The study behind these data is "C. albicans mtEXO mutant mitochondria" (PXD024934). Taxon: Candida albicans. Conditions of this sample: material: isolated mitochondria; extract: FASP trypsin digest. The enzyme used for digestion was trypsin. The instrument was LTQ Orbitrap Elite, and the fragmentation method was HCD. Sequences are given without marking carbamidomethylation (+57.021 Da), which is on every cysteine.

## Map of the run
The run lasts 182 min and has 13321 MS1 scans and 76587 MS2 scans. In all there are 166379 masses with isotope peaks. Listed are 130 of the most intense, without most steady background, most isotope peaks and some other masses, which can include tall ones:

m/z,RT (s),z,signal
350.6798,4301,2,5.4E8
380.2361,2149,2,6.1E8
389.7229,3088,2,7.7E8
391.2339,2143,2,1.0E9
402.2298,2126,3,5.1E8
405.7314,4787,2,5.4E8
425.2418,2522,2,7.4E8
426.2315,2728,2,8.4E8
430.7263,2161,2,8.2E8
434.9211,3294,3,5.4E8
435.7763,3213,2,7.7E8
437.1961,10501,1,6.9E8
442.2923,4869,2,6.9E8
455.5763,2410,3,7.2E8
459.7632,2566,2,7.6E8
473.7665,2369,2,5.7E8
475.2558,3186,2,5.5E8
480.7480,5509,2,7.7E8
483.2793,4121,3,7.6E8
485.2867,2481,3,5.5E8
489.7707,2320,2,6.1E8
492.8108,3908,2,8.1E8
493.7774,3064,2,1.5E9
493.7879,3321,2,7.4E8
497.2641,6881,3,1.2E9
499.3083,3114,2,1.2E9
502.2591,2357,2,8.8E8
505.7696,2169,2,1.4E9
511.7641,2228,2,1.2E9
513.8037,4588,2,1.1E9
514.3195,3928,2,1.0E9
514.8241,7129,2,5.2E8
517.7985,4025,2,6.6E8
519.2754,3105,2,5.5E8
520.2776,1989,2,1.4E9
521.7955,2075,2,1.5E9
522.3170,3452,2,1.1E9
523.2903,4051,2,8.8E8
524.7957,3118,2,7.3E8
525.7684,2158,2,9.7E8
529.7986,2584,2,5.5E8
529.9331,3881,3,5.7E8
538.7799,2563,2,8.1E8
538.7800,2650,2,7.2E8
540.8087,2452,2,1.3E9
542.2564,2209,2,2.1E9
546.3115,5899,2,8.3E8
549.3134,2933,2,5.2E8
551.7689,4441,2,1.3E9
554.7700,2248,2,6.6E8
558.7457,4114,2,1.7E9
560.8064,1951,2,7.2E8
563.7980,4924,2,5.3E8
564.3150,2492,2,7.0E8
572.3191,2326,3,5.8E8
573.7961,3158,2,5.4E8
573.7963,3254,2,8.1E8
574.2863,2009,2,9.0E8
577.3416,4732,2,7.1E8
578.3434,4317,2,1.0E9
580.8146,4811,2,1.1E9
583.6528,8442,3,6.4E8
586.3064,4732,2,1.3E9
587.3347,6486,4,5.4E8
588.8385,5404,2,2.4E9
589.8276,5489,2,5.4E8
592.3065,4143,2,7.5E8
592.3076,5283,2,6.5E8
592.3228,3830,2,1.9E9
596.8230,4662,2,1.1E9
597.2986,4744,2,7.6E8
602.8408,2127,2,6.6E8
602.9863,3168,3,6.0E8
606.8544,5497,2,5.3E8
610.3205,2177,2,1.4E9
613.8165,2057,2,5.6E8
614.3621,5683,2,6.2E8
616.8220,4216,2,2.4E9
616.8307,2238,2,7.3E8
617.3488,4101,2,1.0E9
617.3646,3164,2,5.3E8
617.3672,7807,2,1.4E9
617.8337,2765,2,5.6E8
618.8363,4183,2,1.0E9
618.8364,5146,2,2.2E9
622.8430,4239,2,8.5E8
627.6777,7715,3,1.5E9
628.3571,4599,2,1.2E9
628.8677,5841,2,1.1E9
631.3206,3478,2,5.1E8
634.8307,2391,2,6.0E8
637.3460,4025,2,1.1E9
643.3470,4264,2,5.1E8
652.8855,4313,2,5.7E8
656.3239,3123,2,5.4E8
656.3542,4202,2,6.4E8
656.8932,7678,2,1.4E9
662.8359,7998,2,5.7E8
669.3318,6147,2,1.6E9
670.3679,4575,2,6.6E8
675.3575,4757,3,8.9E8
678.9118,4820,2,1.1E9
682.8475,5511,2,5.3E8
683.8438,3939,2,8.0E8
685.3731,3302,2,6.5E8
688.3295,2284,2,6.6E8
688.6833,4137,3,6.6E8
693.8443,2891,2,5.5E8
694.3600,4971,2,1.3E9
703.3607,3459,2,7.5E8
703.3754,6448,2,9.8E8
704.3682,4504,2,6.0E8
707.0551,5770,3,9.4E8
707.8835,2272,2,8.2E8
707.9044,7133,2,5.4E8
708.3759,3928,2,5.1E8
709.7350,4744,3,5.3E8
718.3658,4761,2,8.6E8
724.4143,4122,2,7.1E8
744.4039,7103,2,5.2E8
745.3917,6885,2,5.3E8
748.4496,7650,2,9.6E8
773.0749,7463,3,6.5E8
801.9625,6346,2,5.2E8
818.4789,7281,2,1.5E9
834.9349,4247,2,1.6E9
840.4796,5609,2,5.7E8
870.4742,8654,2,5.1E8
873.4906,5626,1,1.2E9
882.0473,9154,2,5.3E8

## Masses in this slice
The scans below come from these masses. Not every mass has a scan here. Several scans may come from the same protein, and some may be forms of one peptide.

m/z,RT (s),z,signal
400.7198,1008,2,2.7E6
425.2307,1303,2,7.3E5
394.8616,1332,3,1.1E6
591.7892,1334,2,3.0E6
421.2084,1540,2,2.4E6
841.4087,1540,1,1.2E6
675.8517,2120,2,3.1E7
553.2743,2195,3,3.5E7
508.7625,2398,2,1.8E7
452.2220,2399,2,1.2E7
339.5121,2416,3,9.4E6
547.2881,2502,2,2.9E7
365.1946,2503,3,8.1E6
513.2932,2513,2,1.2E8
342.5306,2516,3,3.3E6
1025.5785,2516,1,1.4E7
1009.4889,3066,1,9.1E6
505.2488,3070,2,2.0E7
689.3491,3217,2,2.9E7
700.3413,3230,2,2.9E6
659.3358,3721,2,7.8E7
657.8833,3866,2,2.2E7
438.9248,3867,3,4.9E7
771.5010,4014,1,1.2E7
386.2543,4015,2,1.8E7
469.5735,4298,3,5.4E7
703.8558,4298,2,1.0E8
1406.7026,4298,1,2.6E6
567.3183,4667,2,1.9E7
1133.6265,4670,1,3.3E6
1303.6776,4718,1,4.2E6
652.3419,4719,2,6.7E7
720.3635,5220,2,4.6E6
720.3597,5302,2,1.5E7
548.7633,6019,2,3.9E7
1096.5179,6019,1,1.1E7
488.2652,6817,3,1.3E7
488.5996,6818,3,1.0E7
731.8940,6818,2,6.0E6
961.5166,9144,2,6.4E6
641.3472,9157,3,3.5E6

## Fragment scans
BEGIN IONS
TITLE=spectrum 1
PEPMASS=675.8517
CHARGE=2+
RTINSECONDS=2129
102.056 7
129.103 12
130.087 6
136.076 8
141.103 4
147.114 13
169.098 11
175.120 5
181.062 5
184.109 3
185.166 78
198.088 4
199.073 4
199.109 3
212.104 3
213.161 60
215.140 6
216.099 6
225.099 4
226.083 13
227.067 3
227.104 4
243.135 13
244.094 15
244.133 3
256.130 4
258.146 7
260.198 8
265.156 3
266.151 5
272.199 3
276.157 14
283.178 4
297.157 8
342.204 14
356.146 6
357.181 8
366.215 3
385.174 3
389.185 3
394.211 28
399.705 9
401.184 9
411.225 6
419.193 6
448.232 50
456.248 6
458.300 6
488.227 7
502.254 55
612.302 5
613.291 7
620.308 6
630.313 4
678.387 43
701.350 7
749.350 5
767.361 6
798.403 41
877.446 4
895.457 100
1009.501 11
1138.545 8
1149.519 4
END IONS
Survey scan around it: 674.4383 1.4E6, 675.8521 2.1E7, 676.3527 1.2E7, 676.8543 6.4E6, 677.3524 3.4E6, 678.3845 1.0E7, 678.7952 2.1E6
Suggested sequence: VLENPPAQPEEK [very strong, 99%]
From: Altered inheritance of mitochondria protein 9, mitochondrial (AIM9, Q5A922)
Interpreted peaks: y8 at 895.457 | a2 at 185.166 | b2 at 213.161 | y4 at 502.254 | y8++ at 448.232 | y7 at 798.403 | internal PPAQ at 394.211 | internal EN at 244.094 | y2 at 276.157 | b3 at 342.204 | internal EN-H2O at 226.083 | y1 at 147.114 | internal LE at 243.135 | y1-H2O at 129.103 | y9 at 1009.501 | internal PA at 169.098 | y7++ at 399.705 | internal LEN at 357.181 | y10 at 1138.545 | internal PAQ at 297.157 | y2-H2O at 258.146 | y5-NH3 at 613.291 | immonium E at 102.056 | y6 at 701.350 | internal PPAQPE at 620.308 | internal PEE at 356.146 | internal EN-CO at 216.099 | y1-NH3 at 130.087 | b4 at 456.248 | internal LE-CO at 215.140 | internal PPA at 266.151 | y5-H2O at 612.302 | y8-H2O at 877.446 | internal PE at 227.104 | internal PA-CO at 141.103 | y5 at 630.313 | internal NP-CO at 184.109 | internal PE-CO at 199.109 | internal NP at 212.104

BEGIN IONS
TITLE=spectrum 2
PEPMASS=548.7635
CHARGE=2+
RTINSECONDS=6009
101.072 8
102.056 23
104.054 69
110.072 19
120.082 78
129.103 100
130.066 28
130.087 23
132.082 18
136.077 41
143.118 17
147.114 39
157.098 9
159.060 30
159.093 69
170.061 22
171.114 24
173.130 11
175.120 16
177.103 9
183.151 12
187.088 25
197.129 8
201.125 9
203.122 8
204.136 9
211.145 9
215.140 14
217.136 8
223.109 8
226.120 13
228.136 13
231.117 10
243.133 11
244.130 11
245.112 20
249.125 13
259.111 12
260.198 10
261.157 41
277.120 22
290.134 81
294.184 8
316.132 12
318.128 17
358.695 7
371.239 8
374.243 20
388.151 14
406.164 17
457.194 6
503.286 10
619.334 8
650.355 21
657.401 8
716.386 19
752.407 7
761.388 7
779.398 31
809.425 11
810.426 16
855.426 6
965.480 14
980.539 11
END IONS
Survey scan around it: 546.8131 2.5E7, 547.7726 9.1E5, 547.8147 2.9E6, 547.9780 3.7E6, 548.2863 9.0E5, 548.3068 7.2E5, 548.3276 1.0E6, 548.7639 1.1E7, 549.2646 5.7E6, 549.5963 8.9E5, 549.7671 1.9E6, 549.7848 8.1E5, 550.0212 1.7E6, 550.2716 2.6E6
Suggested sequence: MWEFELNK [very strong, 99%]
From: Altered inheritance of mitochondria protein 9, mitochondrial (AIM9, Q5A922)
Interpreted peaks: y1-H2O at 129.103 | a2 at 290.134 | immonium F at 120.082 | immonium M at 104.054 | immonium W at 159.093 | y2 at 261.157 | y1 at 147.114 | y6 at 779.398 | immonium E at 102.056 | y1-NH3 at 130.087 | internal EF at 277.120 | y5 at 650.355 | y3 at 374.243 | internal EFE at 406.164 | b2 at 318.128 | y7 at 965.480 | internal EFE-H2O at 388.151 | internal LN at 228.136 | internal EF-CO at 249.125 | internal WE at 316.132 | internal EF-H2O at 259.111 | y2-NH3 at 244.130 | y4 at 503.286 | y6-H2O at 761.388

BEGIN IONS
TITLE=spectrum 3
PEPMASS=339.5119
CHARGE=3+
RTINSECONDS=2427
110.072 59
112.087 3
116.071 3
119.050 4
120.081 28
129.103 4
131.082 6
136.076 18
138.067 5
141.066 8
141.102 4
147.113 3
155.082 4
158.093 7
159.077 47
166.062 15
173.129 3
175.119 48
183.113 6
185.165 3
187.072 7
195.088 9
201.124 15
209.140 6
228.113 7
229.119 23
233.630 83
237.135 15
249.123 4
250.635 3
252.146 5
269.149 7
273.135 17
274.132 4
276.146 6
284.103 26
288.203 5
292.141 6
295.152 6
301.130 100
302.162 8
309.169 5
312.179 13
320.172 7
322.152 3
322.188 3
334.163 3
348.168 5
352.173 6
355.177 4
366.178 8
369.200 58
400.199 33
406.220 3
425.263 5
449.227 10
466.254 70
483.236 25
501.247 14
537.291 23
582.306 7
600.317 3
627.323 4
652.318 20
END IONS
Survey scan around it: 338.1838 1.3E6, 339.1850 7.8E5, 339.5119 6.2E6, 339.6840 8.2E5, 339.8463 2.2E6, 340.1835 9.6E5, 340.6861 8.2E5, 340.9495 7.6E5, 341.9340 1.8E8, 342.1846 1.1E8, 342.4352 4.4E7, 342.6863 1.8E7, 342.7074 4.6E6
Suggested sequence: LFESDHIR [strong, 95%]
From: Uncharacterized protein (CAALFM_C306050CA, A0A1D8PKI6)
Interpreted peaks: immonium H at 110.072 | y1 at 175.119 | immonium F at 120.081 | y1-NH3 at 158.093 | y2 at 288.203 | y3 at 425.263 | y5 at 627.323 | immonium R-NH3 at 112.087

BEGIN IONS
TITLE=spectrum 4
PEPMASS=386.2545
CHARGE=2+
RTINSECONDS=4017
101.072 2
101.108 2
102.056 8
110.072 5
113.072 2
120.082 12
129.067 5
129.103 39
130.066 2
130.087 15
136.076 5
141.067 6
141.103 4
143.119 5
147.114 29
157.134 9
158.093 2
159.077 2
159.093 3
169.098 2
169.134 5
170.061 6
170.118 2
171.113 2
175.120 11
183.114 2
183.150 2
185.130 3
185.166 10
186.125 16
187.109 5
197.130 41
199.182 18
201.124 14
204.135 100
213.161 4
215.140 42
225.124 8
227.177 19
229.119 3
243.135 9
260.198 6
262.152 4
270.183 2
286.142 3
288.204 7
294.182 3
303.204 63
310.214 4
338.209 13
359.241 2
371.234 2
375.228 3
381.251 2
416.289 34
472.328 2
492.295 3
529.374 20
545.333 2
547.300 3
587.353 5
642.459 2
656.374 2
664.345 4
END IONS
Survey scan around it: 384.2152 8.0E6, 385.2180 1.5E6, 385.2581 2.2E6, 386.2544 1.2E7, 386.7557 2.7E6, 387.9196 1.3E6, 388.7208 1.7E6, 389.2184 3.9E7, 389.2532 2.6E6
Suggested sequence: ELLLVGK [very strong, 99%]
From: Uncharacterized protein (CAALFM_C306050CA, A0A1D8PKI6)
Interpreted peaks: y2 at 204.135 | y3 at 303.204 | a2 at 215.140 | y1-H2O at 129.103 | y4 at 416.289 | y1 at 147.114 | y5 at 529.374 | internal LL at 227.177 | internal LL-CO at 199.182 | y2-H2O at 186.125 | y1-NH3 at 130.087 | b3-H2O at 338.209 | internal LV-CO at 185.166 | b2 at 243.135 | a1 at 102.056 | b2-H2O at 225.124 | y2-NH3 at 187.109 | internal LV at 213.161 | immonium K at 101.108 | internal LVG at 270.183 | y6 at 642.459

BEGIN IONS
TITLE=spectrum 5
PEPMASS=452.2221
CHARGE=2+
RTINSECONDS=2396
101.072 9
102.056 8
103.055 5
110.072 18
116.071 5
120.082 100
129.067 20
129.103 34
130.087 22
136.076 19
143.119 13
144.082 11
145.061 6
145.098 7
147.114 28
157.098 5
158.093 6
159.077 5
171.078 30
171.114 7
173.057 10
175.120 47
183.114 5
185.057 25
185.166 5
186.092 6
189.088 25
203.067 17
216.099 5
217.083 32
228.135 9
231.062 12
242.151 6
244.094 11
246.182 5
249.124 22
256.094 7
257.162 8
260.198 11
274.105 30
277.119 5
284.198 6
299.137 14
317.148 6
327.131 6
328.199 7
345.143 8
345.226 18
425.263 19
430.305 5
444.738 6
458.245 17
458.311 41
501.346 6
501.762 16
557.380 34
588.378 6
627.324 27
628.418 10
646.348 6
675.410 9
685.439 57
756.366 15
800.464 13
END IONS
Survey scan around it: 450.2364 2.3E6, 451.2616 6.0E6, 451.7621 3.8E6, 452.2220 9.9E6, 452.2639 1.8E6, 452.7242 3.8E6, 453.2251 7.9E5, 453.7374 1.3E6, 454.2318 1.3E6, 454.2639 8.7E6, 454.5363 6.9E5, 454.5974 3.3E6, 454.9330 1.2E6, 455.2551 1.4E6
Suggested sequence: FESDHIR [very weak, 35%]
From: Uncharacterized protein (CAALFM_C306050CA, A0A1D8PKI6), if the peptide is right
Interpreted peaks: immonium F at 120.082 | y1 at 175.120 | y5 at 627.324 | a2 at 249.124 | y3 at 425.263 | immonium H at 110.072 | y6 at 756.366 | immonium E at 102.056 | y1-NH3 at 158.093 | b2 at 277.119

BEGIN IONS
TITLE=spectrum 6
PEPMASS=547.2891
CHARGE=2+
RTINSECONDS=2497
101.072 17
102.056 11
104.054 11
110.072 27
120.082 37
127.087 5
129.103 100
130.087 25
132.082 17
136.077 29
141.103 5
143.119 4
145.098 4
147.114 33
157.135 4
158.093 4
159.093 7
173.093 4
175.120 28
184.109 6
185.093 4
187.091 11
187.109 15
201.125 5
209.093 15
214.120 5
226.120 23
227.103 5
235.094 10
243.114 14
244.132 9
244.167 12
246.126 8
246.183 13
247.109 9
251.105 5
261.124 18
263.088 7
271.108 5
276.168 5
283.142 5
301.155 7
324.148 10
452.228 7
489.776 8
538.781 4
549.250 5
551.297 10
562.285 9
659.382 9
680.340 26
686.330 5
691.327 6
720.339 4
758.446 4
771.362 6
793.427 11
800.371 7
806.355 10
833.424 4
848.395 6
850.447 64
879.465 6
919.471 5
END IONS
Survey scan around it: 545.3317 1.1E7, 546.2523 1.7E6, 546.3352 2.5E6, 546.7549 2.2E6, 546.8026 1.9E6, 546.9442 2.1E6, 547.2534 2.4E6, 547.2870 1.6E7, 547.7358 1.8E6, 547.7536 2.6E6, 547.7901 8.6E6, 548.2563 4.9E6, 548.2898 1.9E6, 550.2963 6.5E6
Suggested sequence: DKGIENYVR [very strong, 99%]
From: Uncharacterized protein (CAALFM_C306050CA, A0A1D8PKI6)
Interpreted peaks: y7 at 850.447 | immonium Y at 136.077 | y1 at 175.120 | y5 at 680.340 | b2-H2O at 226.120 | immonium E at 102.056 | y6 at 793.427 | y4 at 551.297 | b2 at 244.132 | y8++ at 489.776 | b3 at 301.155 | b3-H2O at 283.142 | b2-NH3 at 227.103 | prec-NH3++ at 538.781 | y1-NH3 at 158.093 | y7-NH3 at 833.424

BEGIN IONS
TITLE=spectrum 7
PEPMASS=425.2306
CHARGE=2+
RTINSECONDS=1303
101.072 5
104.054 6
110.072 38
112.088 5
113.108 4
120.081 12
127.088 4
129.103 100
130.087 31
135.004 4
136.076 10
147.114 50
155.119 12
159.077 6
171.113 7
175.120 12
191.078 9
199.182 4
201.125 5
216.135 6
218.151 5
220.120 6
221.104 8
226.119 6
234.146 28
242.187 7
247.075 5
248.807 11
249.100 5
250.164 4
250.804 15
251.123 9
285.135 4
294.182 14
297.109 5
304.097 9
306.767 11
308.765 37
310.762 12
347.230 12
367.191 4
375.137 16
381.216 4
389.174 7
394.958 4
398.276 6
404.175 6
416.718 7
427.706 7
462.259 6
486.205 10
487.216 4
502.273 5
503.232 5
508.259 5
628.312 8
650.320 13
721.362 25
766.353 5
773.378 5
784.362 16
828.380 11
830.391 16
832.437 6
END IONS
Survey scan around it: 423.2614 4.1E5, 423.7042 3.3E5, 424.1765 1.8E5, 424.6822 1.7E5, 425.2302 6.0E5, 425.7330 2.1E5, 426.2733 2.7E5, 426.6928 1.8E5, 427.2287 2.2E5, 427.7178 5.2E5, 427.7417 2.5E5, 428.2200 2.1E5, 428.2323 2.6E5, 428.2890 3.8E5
Suggested sequence: KAGMDISK [very strong, 99%]
From: Uncharacterized protein (CAALFM_C306050CA, A0A1D8PKI6)
Interpreted peaks: y1-H2O at 129.103 | y1 at 147.114 | y1-NH3 at 130.087 | y2 at 234.146 | y7 at 721.362 | internal AGMD at 375.137 | y6 at 650.320 | y3 at 347.230 | b5-NH3 at 486.205 | internal GMD at 304.097 | prec-NH3++ at 416.718 | immonium M at 104.054 | y2-H2O at 216.135 | y4 at 462.259 | b5 at 503.232

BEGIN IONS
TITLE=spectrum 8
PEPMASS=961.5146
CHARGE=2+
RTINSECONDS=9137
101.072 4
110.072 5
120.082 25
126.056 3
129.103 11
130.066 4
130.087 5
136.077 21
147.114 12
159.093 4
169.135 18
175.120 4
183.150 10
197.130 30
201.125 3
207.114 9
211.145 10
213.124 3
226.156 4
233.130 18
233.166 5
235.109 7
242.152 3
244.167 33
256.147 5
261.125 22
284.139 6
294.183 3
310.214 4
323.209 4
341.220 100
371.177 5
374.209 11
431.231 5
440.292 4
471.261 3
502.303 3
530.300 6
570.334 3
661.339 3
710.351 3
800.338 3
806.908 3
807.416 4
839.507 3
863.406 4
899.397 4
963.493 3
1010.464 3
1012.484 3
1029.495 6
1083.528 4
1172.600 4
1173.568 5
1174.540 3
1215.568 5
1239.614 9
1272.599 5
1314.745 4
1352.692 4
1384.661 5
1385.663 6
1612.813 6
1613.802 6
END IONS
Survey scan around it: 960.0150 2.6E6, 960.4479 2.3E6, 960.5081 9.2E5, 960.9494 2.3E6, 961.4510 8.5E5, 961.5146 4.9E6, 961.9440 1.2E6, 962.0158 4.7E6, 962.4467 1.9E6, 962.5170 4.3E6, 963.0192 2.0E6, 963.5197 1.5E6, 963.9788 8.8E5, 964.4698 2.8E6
Suggested sequence: VPLPYIGVMSDFYVPPK [very strong, 99%]
From: Uncharacterized protein (CAALFM_C306050CA, A0A1D8PKI6)
Interpreted peaks: y3 at 341.220 | y2 at 244.167 | b2 at 197.130 | immonium F at 120.082 | internal PY at 261.125 | immonium Y at 136.077 | a2 at 169.135 | internal PY-CO at 233.130 | y1 at 147.114 | y1-H2O at 129.103 | internal LPY at 374.209 | internal PL-CO at 183.150 | internal PL at 211.145 | y11 at 1239.614 | internal PYIGV at 530.300 | y14 M+1 at 1613.802 | y14 at 1612.813 | y1-NH3 at 130.087 | internal PYIG at 431.231 | b3 at 310.214 | y9 at 1083.528 | y3-H2O at 323.209 | y14++ M+1 at 807.416 | y12 at 1352.692 | y2-H2O at 226.156 | y4 at 440.292 | b11 at 1172.600 | internal PLPY at 471.261 | internal PYIGVM at 661.339 | b8 at 839.507 | y14++ at 806.908 | internal VPP at 294.183 | b5 at 570.334

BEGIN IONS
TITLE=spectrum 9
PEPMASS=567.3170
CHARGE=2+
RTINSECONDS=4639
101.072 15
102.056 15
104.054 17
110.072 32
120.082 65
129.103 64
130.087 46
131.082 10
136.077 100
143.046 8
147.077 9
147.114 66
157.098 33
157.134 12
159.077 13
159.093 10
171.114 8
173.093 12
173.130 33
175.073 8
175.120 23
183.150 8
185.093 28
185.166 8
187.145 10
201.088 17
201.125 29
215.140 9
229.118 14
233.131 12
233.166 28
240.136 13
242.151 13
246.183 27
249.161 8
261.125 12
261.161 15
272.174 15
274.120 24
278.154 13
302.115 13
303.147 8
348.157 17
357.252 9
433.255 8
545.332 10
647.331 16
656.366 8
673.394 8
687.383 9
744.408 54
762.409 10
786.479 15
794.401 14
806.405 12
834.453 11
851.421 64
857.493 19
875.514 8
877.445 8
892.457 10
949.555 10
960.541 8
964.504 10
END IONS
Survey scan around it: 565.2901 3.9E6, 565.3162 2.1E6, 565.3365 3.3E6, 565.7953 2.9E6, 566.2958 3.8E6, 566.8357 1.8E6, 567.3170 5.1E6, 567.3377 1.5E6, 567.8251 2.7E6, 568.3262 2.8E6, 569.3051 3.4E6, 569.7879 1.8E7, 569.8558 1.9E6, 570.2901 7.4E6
Suggested sequence: SPYLQALDVK [very strong, 99%]
From: Altered inheritance of mitochondria protein 9, mitochondrial (AIM9, Q5A922)
Interpreted peaks: immonium Y at 136.077 | y1 at 147.114 | y1-H2O at 129.103 | y1-NH3 at 130.087 | a2 at 157.098 | b2 at 185.093 | y2 at 246.183 | b3 at 348.157 | immonium Q at 101.072 | y7 at 786.479 | y5 at 545.332 | y6-NH3 at 656.366 | y6 at 673.394

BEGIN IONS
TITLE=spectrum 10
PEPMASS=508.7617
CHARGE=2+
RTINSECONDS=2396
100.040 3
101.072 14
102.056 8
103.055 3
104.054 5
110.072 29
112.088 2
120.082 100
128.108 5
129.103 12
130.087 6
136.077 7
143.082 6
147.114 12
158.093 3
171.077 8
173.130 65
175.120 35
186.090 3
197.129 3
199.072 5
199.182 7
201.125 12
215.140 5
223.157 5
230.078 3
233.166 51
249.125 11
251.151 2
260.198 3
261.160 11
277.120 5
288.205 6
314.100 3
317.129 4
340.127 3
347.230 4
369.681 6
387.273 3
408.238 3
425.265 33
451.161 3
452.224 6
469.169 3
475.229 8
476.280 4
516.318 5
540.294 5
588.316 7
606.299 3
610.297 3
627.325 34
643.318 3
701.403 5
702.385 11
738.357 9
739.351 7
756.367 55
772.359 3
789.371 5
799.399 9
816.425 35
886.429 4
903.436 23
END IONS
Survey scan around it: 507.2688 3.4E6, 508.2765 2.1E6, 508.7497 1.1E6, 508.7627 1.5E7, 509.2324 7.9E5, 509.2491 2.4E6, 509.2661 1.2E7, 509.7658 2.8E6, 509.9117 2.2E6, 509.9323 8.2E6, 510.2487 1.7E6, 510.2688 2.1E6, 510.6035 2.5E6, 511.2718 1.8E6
Same neutral mass as scan 3, in a different charge state. Recurring here: that scan's y1, y2, y3 and y5.
Suggested sequence: LFESDHIR [strong, 90%]
From: Uncharacterized protein (CAALFM_C306050CA, A0A1D8PKI6)
Interpreted peaks: immonium F at 120.082 | y6 at 756.367 | a2 at 233.166 | y1 at 175.120 | y5 at 627.325 | y3 at 425.265 | immonium H at 110.072 | y7 at 903.436 | internal FE-CO at 249.125 | b2 at 261.160 | y6-H2O at 738.357 | immonium E at 102.056 | y6-H2O++ at 369.681 | y7++ at 452.224 | y2 at 288.205 | y4 at 540.294 | internal FE at 277.120 | internal HI-CO at 223.157 | y3-NH3 at 408.238 | y1-NH3 at 158.093 | internal ESDH at 469.169 | internal SDH at 340.127 | y5-NH3 at 610.297 | immonium R-NH3 at 112.088 | internal HI at 251.151
Probable second peptide in the scan: TVNGEELVR/2 at m/z 508.78, with b2 at 201.125 | y3 at 387.273 | y4 at 516.318 | y6 at 702.385 | y7 at 816.425

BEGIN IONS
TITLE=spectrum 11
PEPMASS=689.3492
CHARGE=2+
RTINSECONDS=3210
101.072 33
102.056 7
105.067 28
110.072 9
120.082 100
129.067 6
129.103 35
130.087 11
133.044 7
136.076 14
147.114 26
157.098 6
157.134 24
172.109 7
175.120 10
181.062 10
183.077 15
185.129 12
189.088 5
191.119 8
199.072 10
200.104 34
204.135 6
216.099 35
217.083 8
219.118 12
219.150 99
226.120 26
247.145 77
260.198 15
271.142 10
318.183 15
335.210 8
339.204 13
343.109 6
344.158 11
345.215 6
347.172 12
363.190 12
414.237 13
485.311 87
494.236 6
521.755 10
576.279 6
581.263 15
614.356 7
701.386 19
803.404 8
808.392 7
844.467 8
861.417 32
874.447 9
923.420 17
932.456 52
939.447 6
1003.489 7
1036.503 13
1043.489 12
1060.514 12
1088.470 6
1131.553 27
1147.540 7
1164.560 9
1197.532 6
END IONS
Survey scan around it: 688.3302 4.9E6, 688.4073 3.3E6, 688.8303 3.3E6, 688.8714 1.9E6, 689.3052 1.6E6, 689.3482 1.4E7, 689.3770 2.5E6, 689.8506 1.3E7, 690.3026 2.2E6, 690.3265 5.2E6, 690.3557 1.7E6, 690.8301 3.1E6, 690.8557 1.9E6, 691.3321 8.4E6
Suggested sequence: VFAQACSEPQLK [very strong, 99%]
From: Uncharacterized protein (CAALFM_C306050CA, A0A1D8PKI6)
Interpreted peaks: immonium F at 120.082 | a2 at 219.150 | y4 at 485.311 | b2 at 247.145 | y8 at 932.456 | y1-H2O at 129.103 | internal AQ at 200.104 | immonium Q at 101.072 | y7 at 861.417 | y10 at 1131.553 | internal PQ at 226.120 | y1 at 147.114 | y6 at 701.386 | b3 at 318.183 | y2 at 260.198 | internal PQL at 339.204 | y9-NH3 at 1043.489 | y9 at 1060.514 | internal FAQ at 347.172 | y1-NH3 at 130.087 | y9-H2O++ at 521.755 | internal AQA at 271.142 | internal SE-H2O at 199.072 | internal SE at 217.083 | immonium E at 102.056 | y5 at 614.356 | internal AQ-CO at 172.109 | immonium C(cam) at 133.044 | internal SE-CO at 189.088

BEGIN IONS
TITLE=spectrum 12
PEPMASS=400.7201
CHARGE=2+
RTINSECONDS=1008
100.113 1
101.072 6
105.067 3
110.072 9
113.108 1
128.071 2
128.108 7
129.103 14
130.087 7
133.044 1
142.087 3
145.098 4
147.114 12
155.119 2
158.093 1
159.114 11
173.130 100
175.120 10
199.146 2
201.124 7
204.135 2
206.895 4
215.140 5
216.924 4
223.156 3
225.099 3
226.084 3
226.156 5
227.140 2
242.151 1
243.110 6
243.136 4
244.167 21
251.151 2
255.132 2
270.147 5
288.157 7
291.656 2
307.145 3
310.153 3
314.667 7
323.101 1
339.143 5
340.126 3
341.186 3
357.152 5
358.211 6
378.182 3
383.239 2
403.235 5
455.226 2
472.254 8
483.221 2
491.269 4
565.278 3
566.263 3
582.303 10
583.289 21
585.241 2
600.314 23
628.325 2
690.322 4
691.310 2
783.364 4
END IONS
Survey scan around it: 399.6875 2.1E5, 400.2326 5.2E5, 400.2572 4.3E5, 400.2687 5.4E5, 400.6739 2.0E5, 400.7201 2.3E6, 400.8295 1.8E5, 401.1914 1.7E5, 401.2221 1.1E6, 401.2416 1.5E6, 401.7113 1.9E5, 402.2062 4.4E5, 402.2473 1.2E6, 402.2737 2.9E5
Suggested sequence: SIQNNPK [very strong, 99%]
From: Uncharacterized protein (CAALFM_C306050CA, A0A1D8PKI6)
Interpreted peaks: a2 at 173.130 | y5 at 600.314 | y2 at 244.167 | y5-NH3 at 583.289 | y1-H2O at 129.103 | y1 at 147.114 | y4 at 472.254 | b2 at 201.124 | y1-NH3 at 130.087 | immonium Q at 101.072 | internal QN at 243.110 | y3 at 358.211 | y2-H2O at 226.156 | internal QNN at 357.152 | y3-NH3 at 341.186 | y2-NH3 at 227.140 | y4-NH3 at 455.226 | internal IQ at 242.151

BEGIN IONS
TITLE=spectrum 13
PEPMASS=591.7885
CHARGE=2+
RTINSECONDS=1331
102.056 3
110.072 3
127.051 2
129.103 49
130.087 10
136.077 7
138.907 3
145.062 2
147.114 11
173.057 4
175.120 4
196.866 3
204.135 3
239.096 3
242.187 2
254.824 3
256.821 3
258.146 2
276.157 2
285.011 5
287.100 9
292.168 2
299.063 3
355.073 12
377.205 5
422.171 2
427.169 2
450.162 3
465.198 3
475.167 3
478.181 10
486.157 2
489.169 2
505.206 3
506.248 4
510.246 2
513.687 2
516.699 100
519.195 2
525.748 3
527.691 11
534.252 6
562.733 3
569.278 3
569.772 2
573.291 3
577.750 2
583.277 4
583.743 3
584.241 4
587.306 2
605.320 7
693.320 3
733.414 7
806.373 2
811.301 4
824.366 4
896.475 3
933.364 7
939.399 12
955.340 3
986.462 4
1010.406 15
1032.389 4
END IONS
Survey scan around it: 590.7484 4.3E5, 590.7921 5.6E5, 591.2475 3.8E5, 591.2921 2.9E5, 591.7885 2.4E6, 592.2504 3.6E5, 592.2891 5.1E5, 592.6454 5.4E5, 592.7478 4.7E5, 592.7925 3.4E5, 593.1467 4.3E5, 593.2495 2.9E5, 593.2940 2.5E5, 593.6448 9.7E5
Suggested sequence: DGNYKVETEK [very strong, 99%]
From: Altered inheritance of mitochondria protein 9, mitochondrial (AIM9, Q5A922)
Interpreted peaks: y1-H2O at 129.103 | y1 at 147.114 | y1-NH3 at 130.087 | b3 at 287.100 | y5 at 605.320 | immonium Y at 136.077 | y6 at 733.414 | y3 at 377.205 | y4 at 506.248 | b2 at 173.057 | prec-NH3++ at 583.277 | y7 at 896.475 | immonium E at 102.056 | b4 at 450.162 | y2 at 276.157 | y5-H2O at 587.306 | b7 at 806.373 | a2 at 145.062 | a4 at 422.171 | y2-H2O at 258.146

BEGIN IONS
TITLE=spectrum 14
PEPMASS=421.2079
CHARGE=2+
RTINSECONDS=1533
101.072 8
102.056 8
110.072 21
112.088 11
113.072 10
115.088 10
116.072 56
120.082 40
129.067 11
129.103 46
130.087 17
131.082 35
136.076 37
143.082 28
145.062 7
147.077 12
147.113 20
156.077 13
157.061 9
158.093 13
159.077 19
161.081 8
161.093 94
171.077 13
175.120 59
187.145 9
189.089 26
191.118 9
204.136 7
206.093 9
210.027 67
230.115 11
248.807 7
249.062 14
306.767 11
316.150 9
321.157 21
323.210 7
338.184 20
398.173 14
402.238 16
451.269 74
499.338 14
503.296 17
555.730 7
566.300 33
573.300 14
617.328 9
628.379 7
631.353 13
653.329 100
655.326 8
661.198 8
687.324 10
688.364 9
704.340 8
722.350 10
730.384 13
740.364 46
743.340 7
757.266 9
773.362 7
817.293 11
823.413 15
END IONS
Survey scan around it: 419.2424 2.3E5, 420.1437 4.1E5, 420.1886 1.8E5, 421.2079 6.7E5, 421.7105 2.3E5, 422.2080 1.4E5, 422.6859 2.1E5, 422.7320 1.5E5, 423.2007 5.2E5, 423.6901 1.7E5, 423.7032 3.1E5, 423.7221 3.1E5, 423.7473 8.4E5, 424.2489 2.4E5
Suggested sequence: TSSDIYR [very strong, 99%]
From: Uncharacterized protein (CAALFM_C306050CA, A0A1D8PKI6)
Interpreted peaks: y5 at 653.329 | a2 at 161.093 | y3 at 451.269 | y1 at 175.120 | y6 at 740.364 | immonium Y at 136.076 | y4 at 566.300 | b2 at 189.089 | y2-NH3 at 321.157 | y2 at 338.184 | b2-H2O at 171.077 | y1-NH3 at 158.093 | immonium R-NH3 at 112.088 | y6-H2O at 722.350 | internal SDI at 316.150

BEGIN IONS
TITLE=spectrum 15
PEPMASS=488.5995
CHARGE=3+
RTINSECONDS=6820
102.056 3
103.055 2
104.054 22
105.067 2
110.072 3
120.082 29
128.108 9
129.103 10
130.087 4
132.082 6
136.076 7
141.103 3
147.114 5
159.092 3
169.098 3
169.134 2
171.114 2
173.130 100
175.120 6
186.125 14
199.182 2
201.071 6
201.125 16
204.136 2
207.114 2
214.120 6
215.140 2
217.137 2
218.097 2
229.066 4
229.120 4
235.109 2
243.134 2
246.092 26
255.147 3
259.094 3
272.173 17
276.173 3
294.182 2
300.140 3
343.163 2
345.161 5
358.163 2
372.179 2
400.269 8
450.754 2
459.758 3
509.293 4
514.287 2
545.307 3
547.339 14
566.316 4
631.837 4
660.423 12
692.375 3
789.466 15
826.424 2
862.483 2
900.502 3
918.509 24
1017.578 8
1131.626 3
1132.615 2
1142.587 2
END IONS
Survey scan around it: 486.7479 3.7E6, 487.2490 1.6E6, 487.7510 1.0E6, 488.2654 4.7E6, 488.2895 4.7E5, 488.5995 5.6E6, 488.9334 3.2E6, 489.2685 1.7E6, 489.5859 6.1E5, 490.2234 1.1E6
Suggested sequence: SIMNVEELFKPR isolated at M+1 [very strong, 99%]
From: Altered inheritance of mitochondria protein 9, mitochondrial (AIM9, Q5A922)
Interpreted peaks: a2 at 173.130 | immonium F at 120.082 | internal MN at 246.092 | y7 at 918.509 | immonium M at 104.054 | y2 at 272.173 | b2 at 201.125 | y6 at 789.466 | internal NV-CO at 186.125 | y4 at 547.339 | y5 at 660.423 | y8 at 1017.578 | y3 at 400.269 | y1 at 175.120 | internal NV at 214.120 | internal MNV at 345.161 | y9++ at 566.316 | y10++ at 631.837 | internal VE at 229.120 | y8++ at 509.293 | internal EE at 259.094 | y9 at 1131.626 | y2-NH3 at 255.147 | immonium E at 102.056 | y7-H2O at 900.502 | internal FK at 276.173 | y7++ at 459.758 | internal VEE at 358.163 | internal NVE at 343.163 | y7-H2O++ at 450.754 | internal MN-CO at 218.097 | internal EEL at 372.179 | internal EL at 243.134 | internal EL-CO at 215.140

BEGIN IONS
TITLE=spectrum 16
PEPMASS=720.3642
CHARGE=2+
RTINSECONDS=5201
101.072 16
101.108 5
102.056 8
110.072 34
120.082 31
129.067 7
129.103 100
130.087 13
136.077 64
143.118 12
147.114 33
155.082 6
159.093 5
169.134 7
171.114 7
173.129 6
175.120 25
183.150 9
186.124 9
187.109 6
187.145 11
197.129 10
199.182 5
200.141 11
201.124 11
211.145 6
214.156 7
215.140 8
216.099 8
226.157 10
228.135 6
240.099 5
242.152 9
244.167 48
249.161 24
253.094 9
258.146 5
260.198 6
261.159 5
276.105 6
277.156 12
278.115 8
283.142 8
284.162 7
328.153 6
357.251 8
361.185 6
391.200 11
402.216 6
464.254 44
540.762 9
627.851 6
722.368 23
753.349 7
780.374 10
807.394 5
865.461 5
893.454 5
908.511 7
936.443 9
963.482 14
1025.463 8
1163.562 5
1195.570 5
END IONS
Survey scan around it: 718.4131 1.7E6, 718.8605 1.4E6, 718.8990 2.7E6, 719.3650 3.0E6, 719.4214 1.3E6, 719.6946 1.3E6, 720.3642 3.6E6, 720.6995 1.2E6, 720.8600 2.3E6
Suggested sequence: IYNLEEDVPGYK [strong, 90%]
From: Altered inheritance of mitochondria protein 9, mitochondrial (AIM9, Q5A922)
Interpreted peaks: y1-H2O at 129.103 | immonium Y at 136.077 | y4 at 464.254 | y1 at 147.114 | a2 at 249.161 | y1-NH3 at 130.087 | b2 at 277.156 | b3 at 391.200 | y8 at 936.443 | immonium E at 102.056 | y7 at 807.394 | immonium K at 101.108 | y10 at 1163.562

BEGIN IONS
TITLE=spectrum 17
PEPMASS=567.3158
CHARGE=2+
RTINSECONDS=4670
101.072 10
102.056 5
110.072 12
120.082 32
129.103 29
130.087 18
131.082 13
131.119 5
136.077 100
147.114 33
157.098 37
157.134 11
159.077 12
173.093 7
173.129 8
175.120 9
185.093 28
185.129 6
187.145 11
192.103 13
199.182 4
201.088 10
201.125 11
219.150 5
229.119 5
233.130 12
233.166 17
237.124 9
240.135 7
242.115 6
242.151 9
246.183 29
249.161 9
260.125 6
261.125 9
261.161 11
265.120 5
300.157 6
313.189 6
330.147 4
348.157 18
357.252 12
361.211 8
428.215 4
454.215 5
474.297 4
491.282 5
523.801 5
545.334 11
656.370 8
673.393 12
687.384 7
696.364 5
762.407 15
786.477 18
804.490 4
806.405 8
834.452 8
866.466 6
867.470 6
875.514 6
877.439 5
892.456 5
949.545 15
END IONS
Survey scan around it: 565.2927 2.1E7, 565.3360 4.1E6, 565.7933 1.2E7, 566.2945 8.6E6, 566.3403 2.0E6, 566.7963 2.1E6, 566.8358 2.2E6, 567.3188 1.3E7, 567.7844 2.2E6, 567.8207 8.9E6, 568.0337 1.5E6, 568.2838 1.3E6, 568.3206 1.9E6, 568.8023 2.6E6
The same precursor as scan 9. The peaks in common include that scan's b2, b3, y1, y2, y5, y6 and y7.
Suggested sequence: SPYLQALDVK [very strong, 99%]
From: Altered inheritance of mitochondria protein 9, mitochondrial (AIM9, Q5A922)
Interpreted peaks: immonium Y at 136.077 | a2 at 157.098 | y1 at 147.114 | y2 at 246.183 | y1-H2O at 129.103 | b2 at 185.093 | b3 at 348.157 | y1-NH3 at 130.087 | y7 at 786.477 | y8 at 949.545 | y6 at 673.393 | internal PY-CO at 233.130 | y5 at 545.334 | internal LD-CO at 201.125 | internal AL-CO at 157.134 | immonium Q at 101.072 | internal PY at 261.125 | internal LQ at 242.151 | y6-NH3 at 656.370 | y3 at 361.211 | internal ALD at 300.157 | internal AL at 185.129 | internal LQA at 313.189 | internal LD at 229.119 | y9++ at 523.801 | b3-H2O at 330.147 | y4 at 474.297 | internal QALD at 428.215

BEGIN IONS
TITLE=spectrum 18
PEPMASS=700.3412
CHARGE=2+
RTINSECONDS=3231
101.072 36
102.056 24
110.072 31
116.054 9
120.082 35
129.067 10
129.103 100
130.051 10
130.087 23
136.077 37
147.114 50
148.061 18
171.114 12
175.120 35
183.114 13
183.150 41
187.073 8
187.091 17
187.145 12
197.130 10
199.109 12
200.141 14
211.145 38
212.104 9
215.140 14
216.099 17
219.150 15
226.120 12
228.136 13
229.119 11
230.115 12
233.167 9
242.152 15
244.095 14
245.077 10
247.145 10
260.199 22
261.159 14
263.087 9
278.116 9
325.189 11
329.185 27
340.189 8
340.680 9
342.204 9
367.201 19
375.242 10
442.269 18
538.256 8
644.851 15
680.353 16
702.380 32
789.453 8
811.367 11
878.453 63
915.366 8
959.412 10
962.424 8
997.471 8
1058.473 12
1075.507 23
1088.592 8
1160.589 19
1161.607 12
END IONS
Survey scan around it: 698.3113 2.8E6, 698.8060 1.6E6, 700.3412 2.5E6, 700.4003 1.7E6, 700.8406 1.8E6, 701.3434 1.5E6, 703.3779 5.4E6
Suggested sequence: none found

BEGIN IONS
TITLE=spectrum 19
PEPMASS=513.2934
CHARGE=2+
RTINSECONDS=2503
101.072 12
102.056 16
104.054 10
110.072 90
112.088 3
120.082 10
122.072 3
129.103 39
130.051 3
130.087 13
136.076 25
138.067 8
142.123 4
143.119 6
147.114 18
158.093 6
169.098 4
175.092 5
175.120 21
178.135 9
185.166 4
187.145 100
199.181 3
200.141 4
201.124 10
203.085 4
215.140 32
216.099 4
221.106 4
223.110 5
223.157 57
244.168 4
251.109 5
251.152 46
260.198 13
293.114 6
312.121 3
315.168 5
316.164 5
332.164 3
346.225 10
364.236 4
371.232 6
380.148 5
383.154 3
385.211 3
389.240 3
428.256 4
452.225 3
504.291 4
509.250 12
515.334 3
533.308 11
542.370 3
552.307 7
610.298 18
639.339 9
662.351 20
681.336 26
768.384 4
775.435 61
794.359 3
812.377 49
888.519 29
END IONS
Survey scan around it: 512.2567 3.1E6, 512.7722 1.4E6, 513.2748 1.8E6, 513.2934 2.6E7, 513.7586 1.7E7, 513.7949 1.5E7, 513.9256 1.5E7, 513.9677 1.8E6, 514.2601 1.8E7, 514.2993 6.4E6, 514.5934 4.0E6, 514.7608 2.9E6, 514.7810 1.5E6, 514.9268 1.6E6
Suggested sequence: HLIESLSAR [very strong, 99%]
From: Uncharacterized protein (CAALFM_C306050CA, A0A1D8PKI6)
Interpreted peaks: immonium H at 110.072 | y7 at 775.435 | a2 at 223.157 | b2 at 251.152 | y8 at 888.519 | y1 at 175.120 | y6 at 662.351 | immonium E at 102.056 | y5 at 533.308 | b3-H2O at 346.225 | y1-NH3 at 158.093 | y3-NH3 at 316.164 | prec-H2O++ at 504.291 | b3 at 364.236 | immonium R-NH3 at 112.088

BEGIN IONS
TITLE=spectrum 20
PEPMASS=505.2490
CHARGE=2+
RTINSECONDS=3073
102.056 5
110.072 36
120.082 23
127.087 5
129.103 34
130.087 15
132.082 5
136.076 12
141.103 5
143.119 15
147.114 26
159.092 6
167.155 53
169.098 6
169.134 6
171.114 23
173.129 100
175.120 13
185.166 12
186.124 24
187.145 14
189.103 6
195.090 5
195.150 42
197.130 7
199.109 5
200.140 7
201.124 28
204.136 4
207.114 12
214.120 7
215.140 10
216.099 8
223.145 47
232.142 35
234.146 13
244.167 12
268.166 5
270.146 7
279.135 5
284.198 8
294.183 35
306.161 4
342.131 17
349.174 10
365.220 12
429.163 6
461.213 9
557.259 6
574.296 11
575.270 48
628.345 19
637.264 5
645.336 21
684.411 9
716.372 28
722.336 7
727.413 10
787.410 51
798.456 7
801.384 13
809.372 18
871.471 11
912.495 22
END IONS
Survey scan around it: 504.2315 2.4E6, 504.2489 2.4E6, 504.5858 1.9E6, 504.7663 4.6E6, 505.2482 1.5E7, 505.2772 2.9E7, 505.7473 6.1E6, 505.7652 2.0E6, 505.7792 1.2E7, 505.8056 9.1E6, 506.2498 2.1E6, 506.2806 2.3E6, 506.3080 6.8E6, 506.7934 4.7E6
Suggested sequence: SLSFPEDSK [very strong, 99%]
From: Uncharacterized protein (CAALFM_C306050CA, A0A1D8PKI6)
Interpreted peaks: a2 at 173.129 | y5 at 575.270 | y1-H2O at 129.103 | b2 at 201.124 | y1 at 147.114 | immonium F at 120.082 | y7 at 809.372 | internal PED at 342.131 | y1-NH3 at 130.087 | y2 at 234.146 | y3 at 349.174 | y6 at 722.336 | b3-H2O at 270.146 | y5-H2O at 557.259 | internal PEDS at 429.163 | y5-H2O++ at 279.135 | immonium E at 102.056

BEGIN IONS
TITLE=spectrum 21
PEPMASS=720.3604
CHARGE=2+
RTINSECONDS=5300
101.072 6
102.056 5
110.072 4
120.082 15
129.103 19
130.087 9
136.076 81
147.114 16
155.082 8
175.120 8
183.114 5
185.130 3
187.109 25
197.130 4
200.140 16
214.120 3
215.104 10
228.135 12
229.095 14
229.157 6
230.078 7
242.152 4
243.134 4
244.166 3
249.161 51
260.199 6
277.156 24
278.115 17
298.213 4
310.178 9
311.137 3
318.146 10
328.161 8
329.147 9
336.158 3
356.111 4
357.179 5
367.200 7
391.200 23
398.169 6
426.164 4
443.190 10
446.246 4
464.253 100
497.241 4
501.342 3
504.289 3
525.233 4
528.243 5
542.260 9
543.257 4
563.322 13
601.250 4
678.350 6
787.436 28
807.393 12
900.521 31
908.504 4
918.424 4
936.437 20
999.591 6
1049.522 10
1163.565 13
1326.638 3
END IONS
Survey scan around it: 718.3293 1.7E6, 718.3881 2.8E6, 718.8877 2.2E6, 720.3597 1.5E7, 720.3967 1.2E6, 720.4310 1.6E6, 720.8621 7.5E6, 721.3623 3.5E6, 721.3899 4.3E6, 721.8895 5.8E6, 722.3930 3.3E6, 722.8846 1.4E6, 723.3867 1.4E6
The same precursor as scan 16, but 2 min later. Recurring here: scan 16's b2, b3, y1, y4, y7, y8 and y10.
Suggested sequence: IYNLEEDVPGYK [very strong, 99%]
From: Altered inheritance of mitochondria protein 9, mitochondrial (AIM9, Q5A922)
Interpreted peaks: y4 at 464.253 | immonium Y at 136.076 | a2 at 249.161 | internal DV-CO at 187.109 | b2 at 277.156 | b3 at 391.200 | y8 at 936.437 | y1-H2O at 129.103 | internal YN at 278.115 | internal NL-CO at 200.140 | y1 at 147.114 | y5 at 563.322 | y10 at 1163.565 | y7 at 807.393 | internal NL at 228.135 | internal DV at 215.104 | internal PGY at 318.146 | y9 at 1049.522 | y2 at 310.178 | y1-NH3 at 130.087 | internal PG at 155.082 | y3 at 367.200 | y6 at 678.350 | immonium E at 102.056 | internal NLE at 357.179 | internal LE at 243.134 | y8-H2O at 918.424 | y4-H2O at 446.246 | internal VP at 197.130 | y11 at 1326.638 | b4 at 504.289

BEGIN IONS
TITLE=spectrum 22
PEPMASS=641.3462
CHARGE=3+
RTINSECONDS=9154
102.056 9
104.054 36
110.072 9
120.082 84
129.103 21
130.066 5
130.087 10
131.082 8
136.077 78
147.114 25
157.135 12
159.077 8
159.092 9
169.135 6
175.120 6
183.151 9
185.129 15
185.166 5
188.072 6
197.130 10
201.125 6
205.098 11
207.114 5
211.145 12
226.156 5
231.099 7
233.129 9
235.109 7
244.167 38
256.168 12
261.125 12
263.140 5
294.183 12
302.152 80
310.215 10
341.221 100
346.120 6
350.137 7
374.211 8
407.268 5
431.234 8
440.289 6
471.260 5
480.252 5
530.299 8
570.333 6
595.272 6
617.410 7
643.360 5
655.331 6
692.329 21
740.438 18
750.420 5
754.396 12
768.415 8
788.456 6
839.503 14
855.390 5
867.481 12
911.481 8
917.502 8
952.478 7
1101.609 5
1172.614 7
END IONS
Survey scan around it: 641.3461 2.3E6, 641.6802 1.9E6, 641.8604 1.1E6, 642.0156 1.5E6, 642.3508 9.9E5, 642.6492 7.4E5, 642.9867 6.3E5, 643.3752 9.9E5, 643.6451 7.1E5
The same neutral mass as scan 8, at another charge and at about the same time. Shared peaks include scan 8's b3, b5, b8, b11, y1, y2, y3 and y4.
Suggested sequence: VPLPYIGVMSDFYVPPK [very strong, 99%]
From: Uncharacterized protein (CAALFM_C306050CA, A0A1D8PKI6)
Interpreted peaks: y3 at 341.221 | immonium F at 120.082 | immonium Y at 136.077 | y2 at 244.167 | immonium M at 104.054 | y1 at 147.114 | y1-H2O at 129.103 | b7 at 740.438 | b8 at 839.503 | internal VPP at 294.183 | internal PY at 261.125 | internal PL at 211.145 | y1-NH3 at 130.087 | b2 at 197.130 | b3 at 310.215 | internal PY-CO at 233.129 | internal PL-CO at 183.151 | internal PYIG at 431.234 | internal LPY at 374.211 | internal PYIGV at 530.299 | internal SDF at 350.137 | b11 at 1172.614 | y8 at 952.478 | y4 at 440.289 | a2 at 169.135 | b5 at 570.333 | y2-H2O at 226.156 | internal YV at 263.140 | b4 at 407.268 | y6 at 750.420 | internal PLPY at 471.260

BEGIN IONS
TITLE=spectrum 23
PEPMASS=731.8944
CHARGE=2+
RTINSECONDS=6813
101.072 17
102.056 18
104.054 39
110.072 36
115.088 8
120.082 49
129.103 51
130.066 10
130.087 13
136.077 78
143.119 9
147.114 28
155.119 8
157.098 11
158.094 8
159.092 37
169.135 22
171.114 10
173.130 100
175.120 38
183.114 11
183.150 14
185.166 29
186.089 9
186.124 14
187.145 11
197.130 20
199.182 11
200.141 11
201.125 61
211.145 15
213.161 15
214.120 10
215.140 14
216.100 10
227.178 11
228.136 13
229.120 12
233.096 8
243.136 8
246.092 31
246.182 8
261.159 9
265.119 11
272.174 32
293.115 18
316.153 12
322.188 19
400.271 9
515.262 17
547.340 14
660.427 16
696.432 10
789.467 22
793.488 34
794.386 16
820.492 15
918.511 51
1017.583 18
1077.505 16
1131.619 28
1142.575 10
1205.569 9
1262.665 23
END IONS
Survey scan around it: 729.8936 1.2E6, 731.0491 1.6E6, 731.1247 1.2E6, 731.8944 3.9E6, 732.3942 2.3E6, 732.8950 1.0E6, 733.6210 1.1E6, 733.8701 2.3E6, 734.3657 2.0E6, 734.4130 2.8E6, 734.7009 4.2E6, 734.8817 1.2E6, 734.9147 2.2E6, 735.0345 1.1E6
Suggested sequence: SIMNVEELFKPR [very strong, 99%]
From: Altered inheritance of mitochondria protein 9, mitochondrial (AIM9, Q5A922)
Interpreted peaks: a2 at 173.130 | b2 at 201.125 | y7 at 918.511 | immonium F at 120.082 | immonium M at 104.054 | y1 at 175.120 | y2 at 272.174 | y9 at 1131.619 | y10 at 1262.665 | y6 at 789.467 | y8 at 1017.583 | immonium E at 102.056 | y5 at 660.427 | y4 at 547.340 | b2-H2O at 183.114 | y3 at 400.271 | y1-NH3 at 158.094

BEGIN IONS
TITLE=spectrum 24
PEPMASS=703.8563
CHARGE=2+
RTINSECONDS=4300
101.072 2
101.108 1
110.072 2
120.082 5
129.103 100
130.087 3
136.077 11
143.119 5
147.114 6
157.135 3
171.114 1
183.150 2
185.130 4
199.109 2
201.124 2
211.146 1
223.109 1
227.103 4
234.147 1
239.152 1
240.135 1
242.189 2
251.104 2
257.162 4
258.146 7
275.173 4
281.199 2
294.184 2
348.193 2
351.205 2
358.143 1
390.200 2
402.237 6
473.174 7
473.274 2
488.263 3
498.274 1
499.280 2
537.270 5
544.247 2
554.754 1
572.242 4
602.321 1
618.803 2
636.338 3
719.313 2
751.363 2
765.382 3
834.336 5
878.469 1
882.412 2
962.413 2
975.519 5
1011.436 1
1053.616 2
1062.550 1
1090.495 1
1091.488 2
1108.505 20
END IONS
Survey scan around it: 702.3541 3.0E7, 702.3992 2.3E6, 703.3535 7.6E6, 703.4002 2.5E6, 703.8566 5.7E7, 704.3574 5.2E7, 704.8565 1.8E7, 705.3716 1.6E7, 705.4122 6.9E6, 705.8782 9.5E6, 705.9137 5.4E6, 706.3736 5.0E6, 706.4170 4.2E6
Suggested sequence: GLKPEMDVFDQK [very strong, 99%]
From: Uncharacterized protein (CAALFM_C306050CA, A0A1D8PKI6)
Interpreted peaks: y1-H2O at 129.103 | y9 at 1108.505 | y2-NH3 at 258.146 | internal PEMD at 473.174 | y1 at 147.114 | immonium F at 120.082 | a2 at 143.119 | y4 at 537.270 | y2 at 275.173 | y2-H2O at 257.162 | internal PEMDV at 572.242 | y1-NH3 at 130.087 | y5 at 636.338 | y10++ at 618.803 | y3 at 390.200 | y7 at 882.412 | immonium Q at 101.072 | b3-H2O at 281.199 | y6 at 751.363 | internal PEMDVF at 719.313 | internal PEM at 358.143 | y9-H2O at 1090.495 | b2 at 171.114 | immonium K at 101.108 | y9++ at 554.754

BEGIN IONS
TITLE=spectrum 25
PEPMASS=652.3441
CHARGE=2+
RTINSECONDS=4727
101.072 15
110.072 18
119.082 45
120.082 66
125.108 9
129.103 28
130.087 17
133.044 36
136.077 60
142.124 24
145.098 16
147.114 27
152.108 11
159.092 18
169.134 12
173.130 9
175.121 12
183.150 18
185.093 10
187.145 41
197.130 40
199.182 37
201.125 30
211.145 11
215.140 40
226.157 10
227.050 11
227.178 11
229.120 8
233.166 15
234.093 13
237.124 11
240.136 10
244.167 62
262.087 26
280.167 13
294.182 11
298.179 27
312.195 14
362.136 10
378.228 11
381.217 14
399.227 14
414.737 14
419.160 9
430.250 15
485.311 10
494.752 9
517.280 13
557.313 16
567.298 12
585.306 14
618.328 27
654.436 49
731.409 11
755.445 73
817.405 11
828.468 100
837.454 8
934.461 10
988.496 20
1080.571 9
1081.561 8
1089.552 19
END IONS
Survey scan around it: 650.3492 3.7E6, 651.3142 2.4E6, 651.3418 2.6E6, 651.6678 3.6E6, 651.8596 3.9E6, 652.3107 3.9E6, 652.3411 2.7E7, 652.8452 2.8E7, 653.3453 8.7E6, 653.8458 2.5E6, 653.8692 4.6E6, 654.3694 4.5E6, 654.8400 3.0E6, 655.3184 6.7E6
Suggested sequence: LTTCPITSWPK [very strong, 99%]
From: Uncharacterized protein (CAALFM_C306050CA, A0A1D8PKI6)
Interpreted peaks: y7 at 828.468 | y2 at 244.167 | a2 at 187.145 | b2-H2O at 197.130 | b2 at 215.140 | immonium C(cam) at 133.044 | y1-H2O at 129.103 | b3-H2O at 298.179 | y5 at 618.328 | y1 at 147.114 | y8 at 988.496 | y9 at 1089.552 | immonium W at 159.092 | y1-NH3 at 130.087 | y3 at 430.250 | internal PITSW at 585.306 | y7++ at 414.737 | internal PITS at 399.227 | internal PIT at 312.195 | y4 at 517.280 | y6 at 731.409 | internal PIT-H2O at 294.182 | y2-H2O at 226.157 | y8++ at 494.752

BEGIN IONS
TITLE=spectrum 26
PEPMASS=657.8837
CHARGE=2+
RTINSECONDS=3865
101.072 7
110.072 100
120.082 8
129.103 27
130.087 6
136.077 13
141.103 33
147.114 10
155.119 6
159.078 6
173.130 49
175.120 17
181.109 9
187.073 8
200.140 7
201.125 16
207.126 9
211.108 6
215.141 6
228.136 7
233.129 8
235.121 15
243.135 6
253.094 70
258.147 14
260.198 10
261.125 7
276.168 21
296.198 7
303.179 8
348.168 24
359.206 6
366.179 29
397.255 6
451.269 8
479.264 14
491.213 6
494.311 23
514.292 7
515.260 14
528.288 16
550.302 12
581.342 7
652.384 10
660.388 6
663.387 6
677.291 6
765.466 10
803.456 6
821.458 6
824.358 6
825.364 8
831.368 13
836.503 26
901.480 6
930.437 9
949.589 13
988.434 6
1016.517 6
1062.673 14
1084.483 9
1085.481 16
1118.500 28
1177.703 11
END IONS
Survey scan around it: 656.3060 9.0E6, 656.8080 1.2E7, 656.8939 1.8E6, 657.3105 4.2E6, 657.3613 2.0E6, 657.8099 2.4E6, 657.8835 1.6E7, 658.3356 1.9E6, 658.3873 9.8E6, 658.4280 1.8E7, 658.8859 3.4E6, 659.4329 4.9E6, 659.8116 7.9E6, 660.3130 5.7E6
Suggested sequence: HDLIAIASPHIK [very strong, 99%]
From: Altered inheritance of mitochondria protein 9, mitochondrial (AIM9, Q5A922)
Interpreted peaks: immonium H at 110.072 | b2 at 253.094 | b3 at 366.179 | y1-H2O at 129.103 | y8 at 836.503 | b3-H2O at 348.168 | y4 at 494.311 | b10++ at 528.288 | internal PH at 235.121 | y10 at 1062.673 | b4 at 479.264 | y9 at 949.589 | b5 at 550.302 | y11 at 1177.703 | y1 at 147.114 | y7 at 765.466 | y6 at 652.384 | y2 at 260.198 | internal PH-CO at 207.126 | a4 at 451.269 | y5 at 581.342 | y1-NH3 at 130.087 | b6 at 663.387 | b8 at 821.458 | internal AS at 159.078 | y3 at 397.255

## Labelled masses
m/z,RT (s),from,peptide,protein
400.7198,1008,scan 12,SIQNNPK,Uncharacterized protein (A0A1D8PKI6)
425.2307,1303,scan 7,KAGMDISK,Uncharacterized protein (A0A1D8PKI6)
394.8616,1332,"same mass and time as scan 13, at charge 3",DGNYKVETEK,AIM9
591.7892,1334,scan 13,DGNYKVETEK,AIM9
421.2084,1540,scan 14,TSSDIYR,Uncharacterized protein (A0A1D8PKI6)
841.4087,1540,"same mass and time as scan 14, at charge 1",TSSDIYR,Uncharacterized protein (A0A1D8PKI6)
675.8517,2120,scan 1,VLENPPAQPEEK,AIM9
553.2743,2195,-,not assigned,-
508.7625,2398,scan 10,LFESDHIR,Uncharacterized protein (A0A1D8PKI6)
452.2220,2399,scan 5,FESDHIR (only a guess),"Uncharacterized protein (A0A1D8PKI6), if the peptide is right"
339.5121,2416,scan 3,LFESDHIR,Uncharacterized protein (A0A1D8PKI6)
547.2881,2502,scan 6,DKGIENYVR,Uncharacterized protein (A0A1D8PKI6)
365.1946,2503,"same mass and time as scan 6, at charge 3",DKGIENYVR,Uncharacterized protein (A0A1D8PKI6)
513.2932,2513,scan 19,HLIESLSAR,Uncharacterized protein (A0A1D8PKI6)
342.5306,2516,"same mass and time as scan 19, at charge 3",HLIESLSAR,Uncharacterized protein (A0A1D8PKI6)
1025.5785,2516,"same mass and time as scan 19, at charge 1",HLIESLSAR,Uncharacterized protein (A0A1D8PKI6)
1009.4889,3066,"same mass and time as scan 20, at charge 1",SLSFPEDSK,Uncharacterized protein (A0A1D8PKI6)
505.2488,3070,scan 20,SLSFPEDSK,Uncharacterized protein (A0A1D8PKI6)
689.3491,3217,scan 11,VFAQACSEPQLK,Uncharacterized protein (A0A1D8PKI6)
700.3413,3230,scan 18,not assigned,-
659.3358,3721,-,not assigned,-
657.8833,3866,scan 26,HDLIAIASPHIK,AIM9
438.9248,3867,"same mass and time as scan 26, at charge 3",HDLIAIASPHIK,AIM9
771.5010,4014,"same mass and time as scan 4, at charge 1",ELLLVGK,Uncharacterized protein (A0A1D8PKI6)
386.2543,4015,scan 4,ELLLVGK,Uncharacterized protein (A0A1D8PKI6)
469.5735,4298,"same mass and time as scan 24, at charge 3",GLKPEMDVFDQK,Uncharacterized protein (A0A1D8PKI6)
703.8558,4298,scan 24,GLKPEMDVFDQK,Uncharacterized protein (A0A1D8PKI6)
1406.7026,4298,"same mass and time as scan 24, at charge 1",GLKPEMDVFDQK,Uncharacterized protein (A0A1D8PKI6)
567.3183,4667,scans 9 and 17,SPYLQALDVK,AIM9
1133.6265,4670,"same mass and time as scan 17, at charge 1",SPYLQALDVK,AIM9
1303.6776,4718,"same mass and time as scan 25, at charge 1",LTTCPITSWPK,Uncharacterized protein (A0A1D8PKI6)
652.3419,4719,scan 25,LTTCPITSWPK,Uncharacterized protein (A0A1D8PKI6)
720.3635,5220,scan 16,IYNLEEDVPGYK,AIM9
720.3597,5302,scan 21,IYNLEEDVPGYK,AIM9
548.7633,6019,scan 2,MWEFELNK,AIM9
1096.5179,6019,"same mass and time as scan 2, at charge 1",MWEFELNK,AIM9
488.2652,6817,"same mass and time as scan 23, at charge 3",SIMNVEELFKPR,AIM9
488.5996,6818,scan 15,SIMNVEELFKPR isolated at M+1,AIM9
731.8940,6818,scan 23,SIMNVEELFKPR,AIM9
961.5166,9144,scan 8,VPLPYIGVMSDFYVPPK,Uncharacterized protein (A0A1D8PKI6)
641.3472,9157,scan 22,VPLPYIGVMSDFYVPPK,Uncharacterized protein (A0A1D8PKI6)

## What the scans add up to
- Scans 1, 2, 9, 13, 15, 16, 17, 21, 23 and 26: 7 peptides of Altered inheritance of mitochondria protein 9, mitochondrial (AIM9, Q5A922). These scans cover residues 388-399, 447-458, 480-487, 490-501, 505-514 and 603-624 of its 624 residues.
- Scans 3, 4, 6, 7, 8, 10, 11, 12, 14, 19, 20, 22, 24 and 25: 12 peptides of Uncharacterized protein (CAALFM_C306050CA, A0A1D8PKI6). These scans cover residues 46-81, 115-123, 127-138, 155-172, 179-185, 244-270 and 278-284 of its 291 residues. Scan 5 may belong here too.